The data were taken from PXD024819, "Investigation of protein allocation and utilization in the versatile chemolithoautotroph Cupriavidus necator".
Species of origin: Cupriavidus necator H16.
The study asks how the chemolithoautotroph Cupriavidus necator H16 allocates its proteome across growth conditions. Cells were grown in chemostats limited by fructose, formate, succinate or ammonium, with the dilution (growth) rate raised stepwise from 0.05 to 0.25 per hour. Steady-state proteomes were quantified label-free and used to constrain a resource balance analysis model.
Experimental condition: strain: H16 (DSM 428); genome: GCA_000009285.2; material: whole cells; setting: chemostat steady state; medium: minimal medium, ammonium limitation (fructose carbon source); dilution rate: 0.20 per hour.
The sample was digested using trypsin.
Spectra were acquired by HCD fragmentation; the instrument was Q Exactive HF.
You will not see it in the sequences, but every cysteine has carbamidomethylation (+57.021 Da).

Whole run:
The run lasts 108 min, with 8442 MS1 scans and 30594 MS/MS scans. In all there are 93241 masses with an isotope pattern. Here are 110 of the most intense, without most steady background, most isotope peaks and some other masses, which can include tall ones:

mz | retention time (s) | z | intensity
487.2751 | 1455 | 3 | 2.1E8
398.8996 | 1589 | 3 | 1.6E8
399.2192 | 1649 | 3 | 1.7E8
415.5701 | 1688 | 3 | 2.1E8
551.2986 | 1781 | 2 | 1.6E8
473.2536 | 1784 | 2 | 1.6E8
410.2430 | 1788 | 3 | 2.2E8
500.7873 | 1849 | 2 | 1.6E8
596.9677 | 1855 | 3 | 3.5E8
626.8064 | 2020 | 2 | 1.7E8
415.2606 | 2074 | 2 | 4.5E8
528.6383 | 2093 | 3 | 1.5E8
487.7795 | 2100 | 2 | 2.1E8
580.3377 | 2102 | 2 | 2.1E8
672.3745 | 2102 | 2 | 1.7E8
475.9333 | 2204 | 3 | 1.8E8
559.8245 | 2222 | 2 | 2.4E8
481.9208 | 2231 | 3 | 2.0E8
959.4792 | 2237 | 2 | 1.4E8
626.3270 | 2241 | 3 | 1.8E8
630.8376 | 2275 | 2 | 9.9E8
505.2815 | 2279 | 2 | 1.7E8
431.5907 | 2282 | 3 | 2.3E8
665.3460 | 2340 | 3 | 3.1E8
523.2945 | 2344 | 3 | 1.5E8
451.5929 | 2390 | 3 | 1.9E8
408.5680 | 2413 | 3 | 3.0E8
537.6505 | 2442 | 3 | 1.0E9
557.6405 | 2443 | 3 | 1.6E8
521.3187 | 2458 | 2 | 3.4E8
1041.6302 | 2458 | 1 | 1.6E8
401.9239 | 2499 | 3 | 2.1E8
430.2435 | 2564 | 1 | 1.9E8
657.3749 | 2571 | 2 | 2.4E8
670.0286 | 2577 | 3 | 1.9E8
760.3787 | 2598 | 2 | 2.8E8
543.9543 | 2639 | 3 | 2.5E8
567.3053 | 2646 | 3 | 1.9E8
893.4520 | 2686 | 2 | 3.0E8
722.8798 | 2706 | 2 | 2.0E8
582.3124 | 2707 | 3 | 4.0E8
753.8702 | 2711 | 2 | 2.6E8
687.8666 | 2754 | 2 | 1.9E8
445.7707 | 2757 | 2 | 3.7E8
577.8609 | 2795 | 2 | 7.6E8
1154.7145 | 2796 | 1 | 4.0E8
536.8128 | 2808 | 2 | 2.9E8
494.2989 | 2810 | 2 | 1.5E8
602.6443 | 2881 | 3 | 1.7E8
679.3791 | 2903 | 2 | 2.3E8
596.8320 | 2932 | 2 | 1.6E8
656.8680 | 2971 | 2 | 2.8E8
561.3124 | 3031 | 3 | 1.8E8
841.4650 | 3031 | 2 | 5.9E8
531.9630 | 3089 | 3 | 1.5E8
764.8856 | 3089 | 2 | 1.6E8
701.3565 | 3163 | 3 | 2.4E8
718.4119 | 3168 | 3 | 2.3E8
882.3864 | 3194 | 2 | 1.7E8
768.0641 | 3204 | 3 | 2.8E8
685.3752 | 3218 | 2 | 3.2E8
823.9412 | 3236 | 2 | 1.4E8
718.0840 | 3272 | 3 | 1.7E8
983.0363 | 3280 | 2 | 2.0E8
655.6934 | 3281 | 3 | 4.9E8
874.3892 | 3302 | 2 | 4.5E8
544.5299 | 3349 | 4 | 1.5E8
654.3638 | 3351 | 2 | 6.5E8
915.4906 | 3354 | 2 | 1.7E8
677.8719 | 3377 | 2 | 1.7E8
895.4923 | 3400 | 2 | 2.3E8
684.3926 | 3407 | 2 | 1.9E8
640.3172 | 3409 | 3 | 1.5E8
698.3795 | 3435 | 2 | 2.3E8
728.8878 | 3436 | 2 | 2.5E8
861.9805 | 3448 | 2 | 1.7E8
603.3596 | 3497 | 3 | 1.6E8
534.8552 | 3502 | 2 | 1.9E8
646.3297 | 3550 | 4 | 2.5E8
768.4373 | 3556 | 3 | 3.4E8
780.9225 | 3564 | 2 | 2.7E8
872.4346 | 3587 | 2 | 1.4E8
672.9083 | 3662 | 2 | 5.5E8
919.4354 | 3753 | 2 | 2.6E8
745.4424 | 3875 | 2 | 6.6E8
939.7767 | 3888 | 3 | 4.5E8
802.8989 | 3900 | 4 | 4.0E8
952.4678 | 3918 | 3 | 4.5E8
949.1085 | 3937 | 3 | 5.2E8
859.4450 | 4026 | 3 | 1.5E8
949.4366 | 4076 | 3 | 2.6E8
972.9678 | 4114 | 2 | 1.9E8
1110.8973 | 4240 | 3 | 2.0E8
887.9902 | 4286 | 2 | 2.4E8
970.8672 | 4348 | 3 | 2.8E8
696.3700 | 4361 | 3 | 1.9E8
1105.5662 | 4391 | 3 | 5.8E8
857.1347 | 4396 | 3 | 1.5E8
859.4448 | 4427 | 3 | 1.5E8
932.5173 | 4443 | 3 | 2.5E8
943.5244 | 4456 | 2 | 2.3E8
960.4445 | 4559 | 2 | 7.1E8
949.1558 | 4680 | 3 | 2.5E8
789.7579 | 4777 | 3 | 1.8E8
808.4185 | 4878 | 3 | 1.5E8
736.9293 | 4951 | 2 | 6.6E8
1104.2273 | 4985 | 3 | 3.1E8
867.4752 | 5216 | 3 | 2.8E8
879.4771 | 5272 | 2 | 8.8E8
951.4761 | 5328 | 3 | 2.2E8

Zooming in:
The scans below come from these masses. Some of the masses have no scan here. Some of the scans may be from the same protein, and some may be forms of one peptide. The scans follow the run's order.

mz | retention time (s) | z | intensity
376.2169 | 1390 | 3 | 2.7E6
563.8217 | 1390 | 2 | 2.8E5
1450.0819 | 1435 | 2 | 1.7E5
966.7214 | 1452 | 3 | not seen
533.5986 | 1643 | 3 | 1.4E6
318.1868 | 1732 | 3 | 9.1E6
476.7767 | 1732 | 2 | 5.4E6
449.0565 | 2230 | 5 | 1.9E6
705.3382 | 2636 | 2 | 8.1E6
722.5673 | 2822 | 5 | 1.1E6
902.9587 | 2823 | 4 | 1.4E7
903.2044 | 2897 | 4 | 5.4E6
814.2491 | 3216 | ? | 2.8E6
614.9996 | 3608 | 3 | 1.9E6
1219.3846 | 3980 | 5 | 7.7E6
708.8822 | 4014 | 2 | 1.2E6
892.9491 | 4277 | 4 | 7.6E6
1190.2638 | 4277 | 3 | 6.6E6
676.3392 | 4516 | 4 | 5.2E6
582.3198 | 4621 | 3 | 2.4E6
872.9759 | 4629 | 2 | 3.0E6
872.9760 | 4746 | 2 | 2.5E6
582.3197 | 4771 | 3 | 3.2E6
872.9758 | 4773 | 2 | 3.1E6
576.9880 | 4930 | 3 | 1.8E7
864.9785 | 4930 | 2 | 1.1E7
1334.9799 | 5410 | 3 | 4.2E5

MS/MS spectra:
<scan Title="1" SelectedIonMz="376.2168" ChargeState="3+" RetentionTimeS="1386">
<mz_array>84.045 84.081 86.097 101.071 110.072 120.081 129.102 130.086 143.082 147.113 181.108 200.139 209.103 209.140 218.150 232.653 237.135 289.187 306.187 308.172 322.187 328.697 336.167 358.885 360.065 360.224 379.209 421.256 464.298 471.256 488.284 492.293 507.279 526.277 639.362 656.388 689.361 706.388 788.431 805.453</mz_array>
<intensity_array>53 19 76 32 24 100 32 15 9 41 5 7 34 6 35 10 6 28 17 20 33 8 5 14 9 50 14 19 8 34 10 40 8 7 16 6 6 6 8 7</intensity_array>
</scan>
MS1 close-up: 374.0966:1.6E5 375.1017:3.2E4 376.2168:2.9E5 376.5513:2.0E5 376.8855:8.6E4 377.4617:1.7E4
Peptide matches: {"IAHVAFQAAAK": "high"}
Peak identities: 147.113: y1, 218.150: y2, 289.187: y3, 360.224: y4, 488.284: y5, 706.388: y7, 805.453: y8, 507.279: y10++, 322.187: b3, 421.256: b4, 492.293: b5, 639.362: b6, 129.102: y1-H2O, 130.086: y1-NH3, 200.139: y2-H2O, 471.256: y5-NH3, 689.361: y7-NH3, 788.431: y8-NH3, 464.298: a5, 143.082: int. AA, 181.108: int. AH-CO, 209.103: int. AH, 209.140: int. HV-CO, 237.135: int. HV, 308.172: int. AHV, 379.209: int. AHVA, 84.045: Imm-Q-NH3, 84.081: Imm-K-NH3, 86.097: Imm-L/I, 101.071: Imm-Q, 110.072: Imm-H, 120.081: Imm-F

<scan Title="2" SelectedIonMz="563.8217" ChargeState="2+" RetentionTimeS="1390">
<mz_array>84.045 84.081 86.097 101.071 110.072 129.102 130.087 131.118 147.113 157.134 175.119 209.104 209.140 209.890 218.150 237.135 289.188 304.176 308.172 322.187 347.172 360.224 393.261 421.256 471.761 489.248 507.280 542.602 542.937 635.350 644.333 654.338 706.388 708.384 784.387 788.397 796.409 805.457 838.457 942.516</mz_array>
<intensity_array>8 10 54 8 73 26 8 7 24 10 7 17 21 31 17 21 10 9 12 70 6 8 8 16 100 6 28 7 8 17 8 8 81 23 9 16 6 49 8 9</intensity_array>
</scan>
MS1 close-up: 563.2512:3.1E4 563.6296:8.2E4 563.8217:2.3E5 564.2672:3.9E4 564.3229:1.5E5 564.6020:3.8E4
The same neutral mass as scan 1, in a different charge state and at about the same time. Recurring here: scan 1's b4, y1, y2, y3, y4, y7, y8 and y10++.
Peptide matches: {"IAHVAFQAAAK": "high"}
Peak identities: 147.113: y1, 218.150: y2, 289.188: y3, 360.224: y4, 635.350: y6, 706.388: y7, 805.457: y8, 942.516: y9, 471.761: y9++, 507.280: y10++, 322.187: b3, 421.256: b4, 838.457: b8, 129.102: y1-H2O, 130.087: y1-NH3, 304.176: b3-H2O, 157.134: a2, 393.261: a4, 209.104: int. AH, 209.140: int. HV-CO, 237.135: int. HV, 308.172: int. AHV, 347.172: int. AFQ, 84.045: Imm-Q-NH3, 84.081: Imm-K-NH3, 86.097: Imm-L/I, 101.071: Imm-Q, 110.072: Imm-H

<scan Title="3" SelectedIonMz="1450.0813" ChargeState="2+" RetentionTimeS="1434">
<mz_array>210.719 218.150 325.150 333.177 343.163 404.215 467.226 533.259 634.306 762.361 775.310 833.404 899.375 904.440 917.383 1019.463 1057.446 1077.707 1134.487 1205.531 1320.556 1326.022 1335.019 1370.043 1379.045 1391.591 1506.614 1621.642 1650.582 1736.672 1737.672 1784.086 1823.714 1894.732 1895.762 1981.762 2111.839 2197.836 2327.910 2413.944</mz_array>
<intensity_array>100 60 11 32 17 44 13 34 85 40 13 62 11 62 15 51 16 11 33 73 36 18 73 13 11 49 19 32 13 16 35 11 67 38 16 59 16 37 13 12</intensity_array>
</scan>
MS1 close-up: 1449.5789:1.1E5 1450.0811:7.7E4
Peptide matches: {"AASPSASESESASDDDADADDAAQTEADAK via the M+1 peak": "high"}
Peak identities: 218.150: y2, 333.177: y3, 404.215: y4, 533.259: y5, 634.306: y6, 762.361: y7, 833.404: y8, 904.440: y9, 1019.463: y10, 1134.487: y11, 1205.531: y12, 1320.556: y13, 1391.591: y14, 1506.614: y15, 1621.642: y16, 1736.672: y17, 1823.714: y18, 1894.732: y19, 1981.762: y20, 2197.836: y22, 2413.944: y24, 1335.019: y27++, 917.383: b10, 1326.022: y27-H2O++, 1370.043: y28-NH3++, 467.226: b6-H2O, 899.375: b10-H2O, 1057.446: b12-H2O, 343.163: int. ASPS, 1737.672: y17 M+1

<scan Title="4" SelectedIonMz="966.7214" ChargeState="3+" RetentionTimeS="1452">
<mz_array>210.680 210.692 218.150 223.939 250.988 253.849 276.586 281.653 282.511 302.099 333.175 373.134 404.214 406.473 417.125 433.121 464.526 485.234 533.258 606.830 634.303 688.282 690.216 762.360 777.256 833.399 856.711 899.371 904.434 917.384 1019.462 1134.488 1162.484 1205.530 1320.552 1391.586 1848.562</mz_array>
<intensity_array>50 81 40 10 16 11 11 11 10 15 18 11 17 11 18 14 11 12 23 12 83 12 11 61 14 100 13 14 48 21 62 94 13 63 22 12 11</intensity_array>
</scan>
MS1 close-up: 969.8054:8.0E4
Peptide matches: {"AASPSASESESASDDDADADDAAQTEADAK": "high"}
Peak identities: 218.150: y2, 333.175: y3, 404.214: y4, 533.258: y5, 634.303: y6, 762.360: y7, 833.399: y8, 904.434: y9, 1019.462: y10, 1134.488: y11, 1205.530: y12, 1320.552: y13, 1391.586: y14, 485.234: b6, 917.384: b10, 1162.484: b13, 899.371: b10-H2O, 302.099: int. DDA, 373.134: int. DADA, 417.125: int. DDDA, 433.121: int. SDDD

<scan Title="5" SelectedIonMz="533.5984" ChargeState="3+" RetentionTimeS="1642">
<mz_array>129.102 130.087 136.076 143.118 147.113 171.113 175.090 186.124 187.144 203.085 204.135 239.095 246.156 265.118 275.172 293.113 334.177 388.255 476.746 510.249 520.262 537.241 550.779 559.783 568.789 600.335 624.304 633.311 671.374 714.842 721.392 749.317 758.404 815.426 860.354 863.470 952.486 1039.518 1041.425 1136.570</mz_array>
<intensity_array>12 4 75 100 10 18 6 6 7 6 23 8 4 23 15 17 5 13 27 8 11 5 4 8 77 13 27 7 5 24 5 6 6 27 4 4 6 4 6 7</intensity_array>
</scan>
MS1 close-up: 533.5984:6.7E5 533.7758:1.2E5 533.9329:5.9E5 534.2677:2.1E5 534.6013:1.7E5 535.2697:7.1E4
Peptide matches: {"GLYEPSHGSAPDIAGK": "high"}
Peak identities: 147.113: y1, 204.135: y2, 275.172: y3, 388.255: y4, 600.335: y6, 671.374: y7, 758.404: y8, 815.426: y9, 952.486: y10, 476.746: y10++, 1039.518: y11, 520.262: y11++, 1136.570: y12, 568.789: y12++, 633.311: y13++, 714.842: y14++, 171.113: b2, 334.177: b3, 129.102: y1-H2O, 130.087: y1-NH3, 186.124: y2-H2O, 559.783: y12-H2O++, 624.304: y13-H2O++, 143.118: a2, 265.118: int. YE-CO, 293.113: int. YE, 537.241: int. PSHGSA, 136.076: Imm-Y

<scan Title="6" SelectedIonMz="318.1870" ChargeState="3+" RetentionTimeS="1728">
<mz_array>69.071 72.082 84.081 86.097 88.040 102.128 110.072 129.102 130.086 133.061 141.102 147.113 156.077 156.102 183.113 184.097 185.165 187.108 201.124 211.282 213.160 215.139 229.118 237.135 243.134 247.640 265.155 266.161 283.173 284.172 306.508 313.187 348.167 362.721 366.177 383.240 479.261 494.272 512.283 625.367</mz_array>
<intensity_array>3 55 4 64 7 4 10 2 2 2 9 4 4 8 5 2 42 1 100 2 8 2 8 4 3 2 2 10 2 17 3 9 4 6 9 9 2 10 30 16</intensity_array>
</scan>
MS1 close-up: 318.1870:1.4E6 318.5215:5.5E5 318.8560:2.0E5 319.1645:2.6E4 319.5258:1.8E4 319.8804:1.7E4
Peptide matches: {"DIVIEVHK": "high"}
Peak identities: 147.113: y1, 284.172: y2, 383.240: y3, 512.283: y4, 625.367: y5, 313.187: y5++, 362.721: y6++, 229.118: b2, 129.102: y1-H2O, 130.086: y1-NH3, 266.161: y2-H2O, 494.272: y4-H2O, 247.640: y4-H2O++, 88.040: a1, 201.124: a2, 185.165: int. IV-CO, 213.160: int. IV, 215.139: int. IE-CO, 237.135: int. VH, 243.134: int. IE, 348.167: int. EVH-H2O, 366.177: int. EVH, 479.261: int. IEVH, 72.082: Imm-V, 84.081: Imm-K-NH3, 86.097: Imm-L/I, 110.072: Imm-H

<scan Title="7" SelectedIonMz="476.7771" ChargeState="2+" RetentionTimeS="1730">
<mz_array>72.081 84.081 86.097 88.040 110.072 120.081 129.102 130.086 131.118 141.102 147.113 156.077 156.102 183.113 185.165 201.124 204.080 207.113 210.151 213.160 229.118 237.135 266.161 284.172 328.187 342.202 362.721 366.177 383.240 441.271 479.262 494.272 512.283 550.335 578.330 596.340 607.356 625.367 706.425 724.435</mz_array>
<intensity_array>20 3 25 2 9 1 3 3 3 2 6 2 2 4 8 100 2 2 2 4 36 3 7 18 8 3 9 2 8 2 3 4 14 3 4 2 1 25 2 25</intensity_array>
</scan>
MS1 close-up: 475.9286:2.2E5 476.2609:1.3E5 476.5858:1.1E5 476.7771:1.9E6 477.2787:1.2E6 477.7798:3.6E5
The same neutral mass as scan 6, in a different charge state and at about the same time. Shared peaks include that scan's b2, y1, y2, y3, y4, y5 and y6++.
Peptide matches: {"DIVIEVHK": "high"}
Peak identities: 147.113: y1, 284.172: y2, 383.240: y3, 512.283: y4, 625.367: y5, 724.435: y6, 362.721: y6++, 229.118: b2, 328.187: b3, 441.271: b4, 129.102: y1-H2O, 130.086: y1-NH3, 266.161: y2-H2O, 494.272: y4-H2O, 607.356: y5-H2O, 706.425: y6-H2O, 88.040: a1, 201.124: a2, 185.165: int. IV-CO, 213.160: int. IV, 237.135: int. VH, 342.202: int. VIE, 366.177: int. EVH, 479.262: int. IEVH, 72.081: Imm-V, 84.081: Imm-K-NH3, 86.097: Imm-L/I, 110.072: Imm-H

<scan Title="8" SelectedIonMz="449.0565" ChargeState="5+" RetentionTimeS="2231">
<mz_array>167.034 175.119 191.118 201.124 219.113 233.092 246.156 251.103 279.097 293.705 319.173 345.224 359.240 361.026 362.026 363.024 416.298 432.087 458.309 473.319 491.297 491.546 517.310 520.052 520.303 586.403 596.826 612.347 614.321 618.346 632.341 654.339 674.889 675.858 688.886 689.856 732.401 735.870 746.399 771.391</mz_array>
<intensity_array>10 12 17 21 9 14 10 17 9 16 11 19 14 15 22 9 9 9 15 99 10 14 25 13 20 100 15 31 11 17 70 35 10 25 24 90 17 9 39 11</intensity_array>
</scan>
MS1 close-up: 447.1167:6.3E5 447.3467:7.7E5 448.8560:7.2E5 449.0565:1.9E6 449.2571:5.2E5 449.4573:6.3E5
Peptide matches: {"YDSLDRPLRPEQAILGLRK via the M+1 peak": "fairly high"}
Peak identities: 416.298: y3, 473.319: y4, 586.403: y5, 293.705: y5++, 279.097: b2, 735.870: b12++, 771.391: b13++, 251.103: a2

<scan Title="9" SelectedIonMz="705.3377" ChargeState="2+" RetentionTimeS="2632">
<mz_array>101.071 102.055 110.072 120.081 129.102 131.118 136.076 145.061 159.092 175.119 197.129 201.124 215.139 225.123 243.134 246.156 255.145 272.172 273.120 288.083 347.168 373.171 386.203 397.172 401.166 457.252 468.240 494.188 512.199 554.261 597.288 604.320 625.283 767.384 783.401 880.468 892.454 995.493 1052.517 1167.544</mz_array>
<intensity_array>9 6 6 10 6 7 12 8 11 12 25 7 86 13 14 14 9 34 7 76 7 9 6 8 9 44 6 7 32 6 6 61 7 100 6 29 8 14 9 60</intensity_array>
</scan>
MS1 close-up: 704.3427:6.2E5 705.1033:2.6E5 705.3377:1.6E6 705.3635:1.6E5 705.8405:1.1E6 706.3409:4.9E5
Peptide matches: {"ELN[+0.9840]GDIYFGQPR": "high"}
Peak identities: 175.119: y1, 272.172: y2, 457.252: y4, 604.320: y5, 767.384: y6, 880.468: y7, 995.493: y8, 1052.517: y9, 1167.544: y10, 243.134: b2, 255.145: y2-NH3, 225.123: b2-H2O, 397.172: b4-H2O, 512.199: b5-H2O, 625.283: b6-H2O, 102.055: a1, 215.139: a2, 288.083: int. N[+0.9840]GD, 401.166: int. LN[+0.9840]GD, 101.071: Imm-Q, 120.081: Imm-F, 136.076: Imm-Y

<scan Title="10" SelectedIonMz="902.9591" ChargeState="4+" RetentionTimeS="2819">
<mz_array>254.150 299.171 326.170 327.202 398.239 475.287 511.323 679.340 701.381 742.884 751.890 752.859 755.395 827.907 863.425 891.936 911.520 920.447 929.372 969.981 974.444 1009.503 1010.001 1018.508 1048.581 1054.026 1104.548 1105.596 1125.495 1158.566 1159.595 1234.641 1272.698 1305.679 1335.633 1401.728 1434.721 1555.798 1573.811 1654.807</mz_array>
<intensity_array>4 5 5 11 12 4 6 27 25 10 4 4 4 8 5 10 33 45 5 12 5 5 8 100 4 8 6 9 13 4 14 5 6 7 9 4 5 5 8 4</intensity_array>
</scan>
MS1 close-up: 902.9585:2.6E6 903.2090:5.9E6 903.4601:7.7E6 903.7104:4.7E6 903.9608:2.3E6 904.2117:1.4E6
Peptide matches: {"VLNALDEKFELETAPVGGAGYEAEGHPLPENTLK": "high"}
Peak identities: 475.287: y4, 701.381: y6, 911.520: y8, 1048.581: y9, 1105.596: y10, 1234.641: y11, 1305.679: y12, 1434.721: y13, 1654.807: y15, 827.907: y15++, 863.425: y16++, 891.936: y17++, 920.447: y18++, 969.981: y19++, 1018.508: y20++, 679.340: y20+++, 1054.026: y21++, 1104.548: y22++, 327.202: b3, 398.239: b4, 511.323: b5, 755.395: b7, 1159.595: b10, 1401.728: b12, 751.890: b13++, 1573.811: b14, 1009.503: y20-H2O++, 1010.001: y20-NH3++, 742.884: b13-H2O++, 1555.798: b14-H2O, 254.150: int. PVG, 299.171: int. LNA

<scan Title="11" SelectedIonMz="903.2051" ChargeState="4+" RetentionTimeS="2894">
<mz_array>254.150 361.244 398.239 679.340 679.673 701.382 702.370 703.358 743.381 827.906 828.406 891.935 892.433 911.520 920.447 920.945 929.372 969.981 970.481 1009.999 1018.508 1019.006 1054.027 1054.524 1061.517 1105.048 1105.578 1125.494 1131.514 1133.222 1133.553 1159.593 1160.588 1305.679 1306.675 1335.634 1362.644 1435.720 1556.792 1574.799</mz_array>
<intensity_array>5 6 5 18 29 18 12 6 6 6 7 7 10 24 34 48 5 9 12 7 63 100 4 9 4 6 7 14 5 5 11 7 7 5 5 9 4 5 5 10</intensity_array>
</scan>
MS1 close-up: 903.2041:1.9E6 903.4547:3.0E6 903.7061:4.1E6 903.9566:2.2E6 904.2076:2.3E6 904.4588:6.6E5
Peptide matches: unknown

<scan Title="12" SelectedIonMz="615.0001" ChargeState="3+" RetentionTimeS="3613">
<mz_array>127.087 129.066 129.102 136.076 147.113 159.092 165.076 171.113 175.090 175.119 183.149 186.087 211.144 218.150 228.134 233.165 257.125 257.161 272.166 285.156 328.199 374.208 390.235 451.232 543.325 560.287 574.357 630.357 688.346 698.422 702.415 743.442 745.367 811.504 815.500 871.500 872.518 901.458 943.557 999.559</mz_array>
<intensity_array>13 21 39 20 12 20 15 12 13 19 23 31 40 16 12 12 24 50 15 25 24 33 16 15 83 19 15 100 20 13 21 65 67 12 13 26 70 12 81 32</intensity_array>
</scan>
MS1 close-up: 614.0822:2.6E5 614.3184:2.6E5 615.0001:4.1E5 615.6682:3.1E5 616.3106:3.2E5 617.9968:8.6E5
Peptide matches: unassigned

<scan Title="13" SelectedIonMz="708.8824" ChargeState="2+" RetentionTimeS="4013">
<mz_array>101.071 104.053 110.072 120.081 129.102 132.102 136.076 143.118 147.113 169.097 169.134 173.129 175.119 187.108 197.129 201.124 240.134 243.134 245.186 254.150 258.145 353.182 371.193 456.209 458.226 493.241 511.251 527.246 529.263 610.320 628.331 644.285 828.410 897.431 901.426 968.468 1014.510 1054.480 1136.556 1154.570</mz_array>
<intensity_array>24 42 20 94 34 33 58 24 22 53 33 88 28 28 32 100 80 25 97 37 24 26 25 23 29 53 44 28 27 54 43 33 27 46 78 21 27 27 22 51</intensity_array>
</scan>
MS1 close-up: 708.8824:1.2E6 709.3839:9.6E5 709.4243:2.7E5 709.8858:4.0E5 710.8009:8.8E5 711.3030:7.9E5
Peptide matches: {"VSAPSSVGTDLASLL": "high"}
Peak identities: 132.102: y1, 245.186: y2, 187.108: b2, 258.145: b3, 529.263: b6, 628.331: b7, 901.426: b10, 1014.510: b11, 169.097: b2-H2O, 240.134: b3-H2O, 511.251: b6-H2O, 610.320: b7-H2O, 1154.570: b13-H2O, 371.193: int. PSSV

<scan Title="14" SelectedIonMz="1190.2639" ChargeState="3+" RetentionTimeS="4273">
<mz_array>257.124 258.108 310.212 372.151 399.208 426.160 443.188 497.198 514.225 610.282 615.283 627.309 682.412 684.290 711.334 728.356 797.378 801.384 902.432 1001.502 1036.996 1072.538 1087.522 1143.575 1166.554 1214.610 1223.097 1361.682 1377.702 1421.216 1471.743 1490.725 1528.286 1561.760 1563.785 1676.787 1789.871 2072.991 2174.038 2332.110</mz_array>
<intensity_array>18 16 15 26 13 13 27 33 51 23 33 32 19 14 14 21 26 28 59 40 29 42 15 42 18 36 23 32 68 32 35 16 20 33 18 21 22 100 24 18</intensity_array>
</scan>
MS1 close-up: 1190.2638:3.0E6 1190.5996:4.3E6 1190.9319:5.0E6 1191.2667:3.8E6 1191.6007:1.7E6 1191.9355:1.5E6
Peptide matches: {"NAADAALTSPLVLSATPADLDAEFAAAVTSVSESHR": "high"}
Peak identities: 399.208: y3, 615.283: y5, 801.384: y7, 902.432: y8, 1001.502: y9, 1072.538: y10, 1143.575: y11, 1214.610: y12, 1361.682: y13, 1490.725: y14, 1561.760: y15, 1676.787: y16, 1789.871: y17, 2072.991: y20, 1036.996: y20++, 2174.038: y21, 1087.522: y21++, 2332.110: y23, 1166.554: y23++, 1223.097: y24++, 1377.702: y27++, 1421.216: y28++, 1471.743: y29++, 1528.286: y30++, 257.124: b3, 372.151: b4, 443.188: b5, 514.225: b6, 627.309: b7, 728.356: b8, 426.160: b5-NH3, 497.198: b6-NH3, 610.282: b7-NH3, 711.334: b8-NH3, 797.378: b9-H2O, 258.108: int. AAD, 310.212: int. PLV

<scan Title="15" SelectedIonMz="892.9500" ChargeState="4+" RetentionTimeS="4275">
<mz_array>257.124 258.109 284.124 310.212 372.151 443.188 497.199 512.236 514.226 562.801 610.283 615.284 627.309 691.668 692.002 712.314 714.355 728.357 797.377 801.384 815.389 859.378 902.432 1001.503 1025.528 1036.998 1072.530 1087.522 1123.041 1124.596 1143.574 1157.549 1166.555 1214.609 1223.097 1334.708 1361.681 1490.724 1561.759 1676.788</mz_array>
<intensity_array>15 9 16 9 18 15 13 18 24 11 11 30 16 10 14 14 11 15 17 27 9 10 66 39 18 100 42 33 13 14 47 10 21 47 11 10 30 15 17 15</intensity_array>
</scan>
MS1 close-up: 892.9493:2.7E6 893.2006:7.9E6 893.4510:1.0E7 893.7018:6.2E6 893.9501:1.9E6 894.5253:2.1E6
Same neutral mass as scan 14, at another charge and at about the same time. Shared peaks include scan 14's y13, y14, y15, y16, y20++, y21++, y23++ and y24++.
Peptide matches: {"NAADAALTSPLVLSATPADLDAEFAAAVTSVSESHR": "high"}
Peak identities: 615.284: y5, 714.355: y6, 801.384: y7, 902.432: y8, 1001.503: y9, 1072.530: y10, 1143.574: y11, 1214.609: y12, 1361.681: y13, 1490.724: y14, 1561.759: y15, 1676.788: y16, 1036.998: y20++, 691.668: y20+++, 1087.522: y21++, 1123.041: y22++, 1166.555: y23++, 1223.097: y24++, 257.124: b3, 372.151: b4, 443.188: b5, 514.226: b6, 627.309: b7, 728.357: b8, 815.389: b9, 1025.528: b11, 1124.596: b12, 1157.549: y23-H2O++, 497.199: b6-NH3, 610.283: b7-NH3, 797.377: b9-H2O, 258.109: int. AAD, 284.124: int. PAD, 310.212: int. PLV, 512.236: int. PADLD, 692.002: y20+++ M+1

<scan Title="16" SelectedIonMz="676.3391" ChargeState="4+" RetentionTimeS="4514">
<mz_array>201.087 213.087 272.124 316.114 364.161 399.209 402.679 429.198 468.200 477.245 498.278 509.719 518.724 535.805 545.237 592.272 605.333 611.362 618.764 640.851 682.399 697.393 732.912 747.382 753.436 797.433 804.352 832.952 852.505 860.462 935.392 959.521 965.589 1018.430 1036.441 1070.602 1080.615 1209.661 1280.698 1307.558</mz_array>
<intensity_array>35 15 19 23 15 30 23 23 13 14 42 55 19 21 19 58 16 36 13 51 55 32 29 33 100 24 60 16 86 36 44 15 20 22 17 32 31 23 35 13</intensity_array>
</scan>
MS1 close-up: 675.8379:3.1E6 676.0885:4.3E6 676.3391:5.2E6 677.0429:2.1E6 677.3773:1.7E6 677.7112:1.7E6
Peptide matches: no reliable match

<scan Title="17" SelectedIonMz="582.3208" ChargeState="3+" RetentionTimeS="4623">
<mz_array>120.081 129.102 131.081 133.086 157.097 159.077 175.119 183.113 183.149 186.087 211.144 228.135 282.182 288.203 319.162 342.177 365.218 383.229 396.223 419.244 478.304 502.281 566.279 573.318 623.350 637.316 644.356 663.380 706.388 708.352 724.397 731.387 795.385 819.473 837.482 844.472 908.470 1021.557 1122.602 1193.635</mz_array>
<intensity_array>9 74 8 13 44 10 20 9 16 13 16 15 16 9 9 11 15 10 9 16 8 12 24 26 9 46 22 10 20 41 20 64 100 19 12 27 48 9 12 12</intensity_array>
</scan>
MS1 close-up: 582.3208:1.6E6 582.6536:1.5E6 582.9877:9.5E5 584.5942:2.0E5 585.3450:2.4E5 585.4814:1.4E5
Peptide matches: {"GVANPLATILSAAM[+15.9949]MLR": "fairly high", "GVANPLATILSAAMM[+15.9949]LR": "very low"}
The peaks do not settle the modification site.
Peak identities (first sequence): 175.119: y1, 288.203: y2, 419.244: y3, 566.279: y4, 637.316: y5, 319.162: y5++, 708.352: y6, 795.385: y7, 908.470: y8, 1021.557: y9, 1122.602: y10, 1193.635: y11, 844.472: y16++, 157.097: b2, 228.135: b3, 342.177: b4, 623.350: b7, 724.397: b8, 837.482: b9, 502.281: y4-CH4SO, 573.318: y5-CH4SO, 644.356: y6-CH4SO, 731.387: y7-CH4SO, 706.388: b8-H2O, 819.473: b9-H2O, 129.102: a2, 131.081: int. SA-CO, 159.077: int. SA, 183.149: int. PL-CO, 186.087: int. AN, 211.144: int. PL, 282.182: int. PLA, 383.229: int. PLAT, 396.223: int. ANPL

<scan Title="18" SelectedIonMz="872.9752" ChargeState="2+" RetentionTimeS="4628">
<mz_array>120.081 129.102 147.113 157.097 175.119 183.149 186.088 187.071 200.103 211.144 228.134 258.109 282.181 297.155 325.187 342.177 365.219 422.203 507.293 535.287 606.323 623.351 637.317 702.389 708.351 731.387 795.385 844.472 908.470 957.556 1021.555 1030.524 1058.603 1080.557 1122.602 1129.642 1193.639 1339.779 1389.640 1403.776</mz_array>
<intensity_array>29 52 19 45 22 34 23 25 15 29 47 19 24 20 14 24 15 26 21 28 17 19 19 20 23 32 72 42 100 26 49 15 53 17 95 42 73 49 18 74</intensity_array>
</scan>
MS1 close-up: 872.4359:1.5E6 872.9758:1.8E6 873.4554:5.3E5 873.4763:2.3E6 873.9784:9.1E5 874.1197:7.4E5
Same neutral mass as scan 17, in a different charge state and at about the same time. A modification may sit on another residue here, which would move the fragments between the two sites. Shared peaks include scan 17's y5, y6, y7, y8, y9, y10, y11 and y16++.
Peptide matches: {"GVANPLATILSAAMM[+15.9949]LR": "low", "GVANPLATILSAAM[+15.9949]MLR": "low"}
The peaks do not settle the modification site.
Peak identities (first sequence): 175.119: y1, 637.317: y5, 708.351: y6, 795.385: y7, 908.470: y8, 1021.555: y9, 1122.602: y10, 1193.639: y11, 1403.776: y13, 702.389: y13++, 844.472: y16++, 157.097: b2, 228.134: b3, 342.177: b4, 623.351: b7, 731.387: y7-CH4SO, 957.556: y9-CH4SO, 1058.603: y10-CH4SO, 1129.642: y11-CH4SO, 1339.779: y13-CH4SO, 422.203: b5-NH3, 535.287: b6-NH3, 606.323: b7-NH3, 129.102: a2, 183.149: int. PL-CO, 186.088: int. AN, 211.144: int. PL, 282.181: int. PLA, 325.187: int. NPL

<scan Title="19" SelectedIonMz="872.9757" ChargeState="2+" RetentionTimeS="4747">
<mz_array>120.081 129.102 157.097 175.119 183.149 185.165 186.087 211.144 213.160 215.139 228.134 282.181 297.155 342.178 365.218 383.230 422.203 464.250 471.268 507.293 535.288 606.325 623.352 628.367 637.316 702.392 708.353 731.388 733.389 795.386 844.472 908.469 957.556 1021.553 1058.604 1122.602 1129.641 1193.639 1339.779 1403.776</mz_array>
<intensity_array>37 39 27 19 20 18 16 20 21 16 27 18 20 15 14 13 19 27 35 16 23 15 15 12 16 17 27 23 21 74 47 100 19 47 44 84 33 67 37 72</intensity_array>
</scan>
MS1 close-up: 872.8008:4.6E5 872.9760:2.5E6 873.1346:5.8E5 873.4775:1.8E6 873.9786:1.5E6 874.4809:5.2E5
Same neutral mass as scan 17, in a different charge state, but 2 min later. A modification may sit on another residue here, which would move the fragments between the two sites. Recurring here: that scan's y5, y6, y7, y8, y9, y10, y11 and y16++.
Peptide matches: {"GVANPLATILSAAMM[+15.9949]LR": "low", "GVANPLATILSAAM[+15.9949]MLR": "low"}
The peaks do not settle the modification site.
Peak identities (first sequence): 175.119: y1, 637.316: y5, 708.353: y6, 795.386: y7, 908.469: y8, 1021.553: y9, 1122.602: y10, 1193.639: y11, 1403.776: y13, 702.392: y13++, 844.472: y16++, 157.097: b2, 228.134: b3, 342.178: b4, 623.352: b7, 731.388: y7-CH4SO, 957.556: y9-CH4SO, 1058.604: y10-CH4SO, 1129.641: y11-CH4SO, 1339.779: y13-CH4SO, 422.203: b5-NH3, 535.288: b6-NH3, 606.325: b7-NH3, 129.102: a2, 183.149: int. PL-CO, 186.087: int. AN, 211.144: int. PL, 215.139: int. TI, 282.181: int. PLA, 383.230: int. PLAT

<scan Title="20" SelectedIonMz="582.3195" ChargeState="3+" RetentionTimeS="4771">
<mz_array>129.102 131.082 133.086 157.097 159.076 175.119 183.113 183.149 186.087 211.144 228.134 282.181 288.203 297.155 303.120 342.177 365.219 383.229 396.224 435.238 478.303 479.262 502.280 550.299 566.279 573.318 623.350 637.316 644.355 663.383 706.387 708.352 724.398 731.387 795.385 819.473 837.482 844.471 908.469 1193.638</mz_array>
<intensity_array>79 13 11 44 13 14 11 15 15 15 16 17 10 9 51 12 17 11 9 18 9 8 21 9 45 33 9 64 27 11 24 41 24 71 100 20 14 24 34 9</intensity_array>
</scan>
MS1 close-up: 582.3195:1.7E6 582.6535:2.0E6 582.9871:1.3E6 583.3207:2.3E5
Same precursor as scan 17, but 2 min later. A modification may sit on another residue here, which would move the fragments between the two sites. Shared peaks include that scan's y2, y4, y5, y6, y7, y8, y11 and y16++.
Peptide matches: {"GVANPLATILSAAMM[+15.9949]LR": "fairly high"}
Peak identities: 175.119: y1, 288.203: y2, 435.238: y3, 566.279: y4, 637.316: y5, 708.352: y6, 795.385: y7, 908.469: y8, 1193.638: y11, 844.471: y16++, 157.097: b2, 228.134: b3, 342.177: b4, 623.350: b7, 724.398: b8, 837.482: b9, 573.318: y5-CH4SO, 644.355: y6-CH4SO, 731.387: y7-CH4SO, 502.280: y9-H2O++, 706.387: b8-H2O, 819.473: b9-H2O, 129.102: a2, 131.082: int. SA-CO, 159.076: int. SA, 183.149: int. PL-CO, 186.087: int. AN, 211.144: int. PL, 282.181: int. PLA, 383.229: int. PLAT, 396.224: int. ANPL

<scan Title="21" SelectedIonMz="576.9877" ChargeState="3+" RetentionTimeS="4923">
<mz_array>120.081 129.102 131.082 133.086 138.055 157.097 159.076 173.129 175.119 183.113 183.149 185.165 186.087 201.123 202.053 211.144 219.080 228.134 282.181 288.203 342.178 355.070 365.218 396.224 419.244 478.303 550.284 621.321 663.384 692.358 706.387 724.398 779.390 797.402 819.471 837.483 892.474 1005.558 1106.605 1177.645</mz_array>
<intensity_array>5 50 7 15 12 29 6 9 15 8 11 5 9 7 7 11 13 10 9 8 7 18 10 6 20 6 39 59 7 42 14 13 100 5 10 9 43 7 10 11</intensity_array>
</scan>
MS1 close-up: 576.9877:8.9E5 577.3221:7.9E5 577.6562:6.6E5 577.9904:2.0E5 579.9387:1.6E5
Against scan 20, this peptide measures about 16.00 Da lighter. The peaks in common include scan 20's b2, b3, b4, b8, b9, y1 and y2. Moved by the same mass: scan 20's y3 to 419.244, y4 to 550.284, y5 to 621.321, y6 to 692.358, y7 to 779.390.
Peptide matches: {"GVANPLATILSAAMMLR": "high"}
Peak identities: 175.119: y1, 288.203: y2, 419.244: y3, 550.284: y4, 621.321: y5, 692.358: y6, 779.390: y7, 892.474: y8, 1005.558: y9, 1106.605: y10, 1177.645: y11, 157.097: b2, 228.134: b3, 342.178: b4, 724.398: b8, 837.483: b9, 706.387: b8-H2O, 819.471: b9-H2O, 129.102: a2, 131.082: int. SA-CO, 159.076: int. SA, 173.129: int. LS-CO, 183.113: int. LS-H2O, 183.149: int. PL-CO, 186.087: int. AN, 201.123: int. LS, 211.144: int. PL, 282.181: int. PLA, 396.224: int. ANPL

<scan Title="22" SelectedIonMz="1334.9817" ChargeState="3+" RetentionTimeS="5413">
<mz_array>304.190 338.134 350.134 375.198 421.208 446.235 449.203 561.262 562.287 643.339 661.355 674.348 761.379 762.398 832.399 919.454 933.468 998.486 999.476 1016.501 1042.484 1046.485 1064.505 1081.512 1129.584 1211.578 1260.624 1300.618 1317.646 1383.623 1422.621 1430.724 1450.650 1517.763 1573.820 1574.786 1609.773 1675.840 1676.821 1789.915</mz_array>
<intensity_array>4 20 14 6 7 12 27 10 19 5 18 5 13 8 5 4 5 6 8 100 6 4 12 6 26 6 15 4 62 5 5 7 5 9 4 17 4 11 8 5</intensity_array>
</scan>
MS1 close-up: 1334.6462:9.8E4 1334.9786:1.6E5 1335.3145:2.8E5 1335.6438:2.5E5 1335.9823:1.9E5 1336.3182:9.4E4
Peptide matches: {"SFDVIVTGNMFGDILSDEAAMLTGSIGMLPSASLDANNK via the M+1 peak": "high"}
Peak identities: 375.198: y3, 446.235: y4, 561.262: y5, 674.348: y6, 761.379: y7, 919.454: y9, 1016.501: y10, 1129.584: y11, 1260.624: y12, 1317.646: y13, 1430.724: y14, 1517.763: y15, 1574.786: y16, 1675.840: y17, 350.134: b3, 449.203: b4, 562.287: b5, 661.355: b6, 762.398: b7, 933.468: b9, 1064.505: b10, 1211.578: b11, 1383.623: b13, 998.486: y10-H2O, 999.476: y10-NH3, 1300.618: y13-NH3, 643.339: b6-H2O, 421.208: a4

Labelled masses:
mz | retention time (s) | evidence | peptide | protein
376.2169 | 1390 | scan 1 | IAHVAFQAAAK | leuB3
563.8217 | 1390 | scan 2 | IAHVAFQAAAK | leuB3
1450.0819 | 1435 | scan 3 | AASPSASESESASDDDADADDAAQTEADAK via the M+1 peak | PHG311
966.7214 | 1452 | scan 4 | AASPSASESESASDDDADADDAAQTEADAK | PHG311
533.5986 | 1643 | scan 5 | GLYEPSHGSAPDIAGK | leuB3
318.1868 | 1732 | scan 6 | DIVIEVHK | leuB3
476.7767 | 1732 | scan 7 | DIVIEVHK | leuB3
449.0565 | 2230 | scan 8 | YDSLDRPLRPEQAILGLRK via the M+1 peak | leuB3
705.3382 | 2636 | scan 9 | ELN[+0.9840]GDIYFGQPR | leuB3
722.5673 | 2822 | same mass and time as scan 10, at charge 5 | VLNALDEKFELETAPVGGAGYEAEGHPLPENTLK | leuB3
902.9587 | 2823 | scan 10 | VLNALDEKFELETAPVGGAGYEAEGHPLPENTLK | leuB3
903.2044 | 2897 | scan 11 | unknown | -
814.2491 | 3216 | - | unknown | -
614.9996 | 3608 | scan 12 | unknown | -
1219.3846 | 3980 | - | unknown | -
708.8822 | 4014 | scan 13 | VSAPSSVGTDLASLL | PHG311
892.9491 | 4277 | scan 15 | NAADAALTSPLVLSATPADLDAEFAAAVTSVSESHR | PHG311
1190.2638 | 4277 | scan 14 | NAADAALTSPLVLSATPADLDAEFAAAVTSVSESHR | PHG311
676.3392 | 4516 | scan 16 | unknown | -
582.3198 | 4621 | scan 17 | GVANPLATILSAAM[+15.9949]MLR (site uncertain) | leuB3
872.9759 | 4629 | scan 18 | GVANPLATILSAAMM[+15.9949]LR (site uncertain) | leuB3
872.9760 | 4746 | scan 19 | GVANPLATILSAAMM[+15.9949]LR (site uncertain) | leuB3
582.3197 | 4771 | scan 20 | GVANPLATILSAAMM[+15.9949]LR | leuB3
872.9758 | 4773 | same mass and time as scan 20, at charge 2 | GVANPLATILSAAMM[+15.9949]LR | leuB3
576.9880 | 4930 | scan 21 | GVANPLATILSAAMMLR | leuB3
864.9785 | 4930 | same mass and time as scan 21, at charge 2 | GVANPLATILSAAMMLR | leuB3
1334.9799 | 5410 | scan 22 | SFDVIVTGNMFGDILSDEAAMLTGSIGMLPSASLDANNK via the M+1 peak | leuB3

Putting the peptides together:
- Scans 1, 2, 5, 6, 7, 8, 9, 10, 17, 18, 19, 20, 21 and 22: 8 peptides of 3-isopropylmalate dehydrogenase (leuB3, Q0K8H0). These scans cover residues 22-55, 73-91, 129-140, 170-180, 202-209 and 234-305 of its 355 residues.
- Scans 3, 4, 13, 14 and 15: 3 peptides of PRTRC system protein E (PHG311, Q7WX31). These scans cover residues 36-71 and 102-146 of its 146 residues.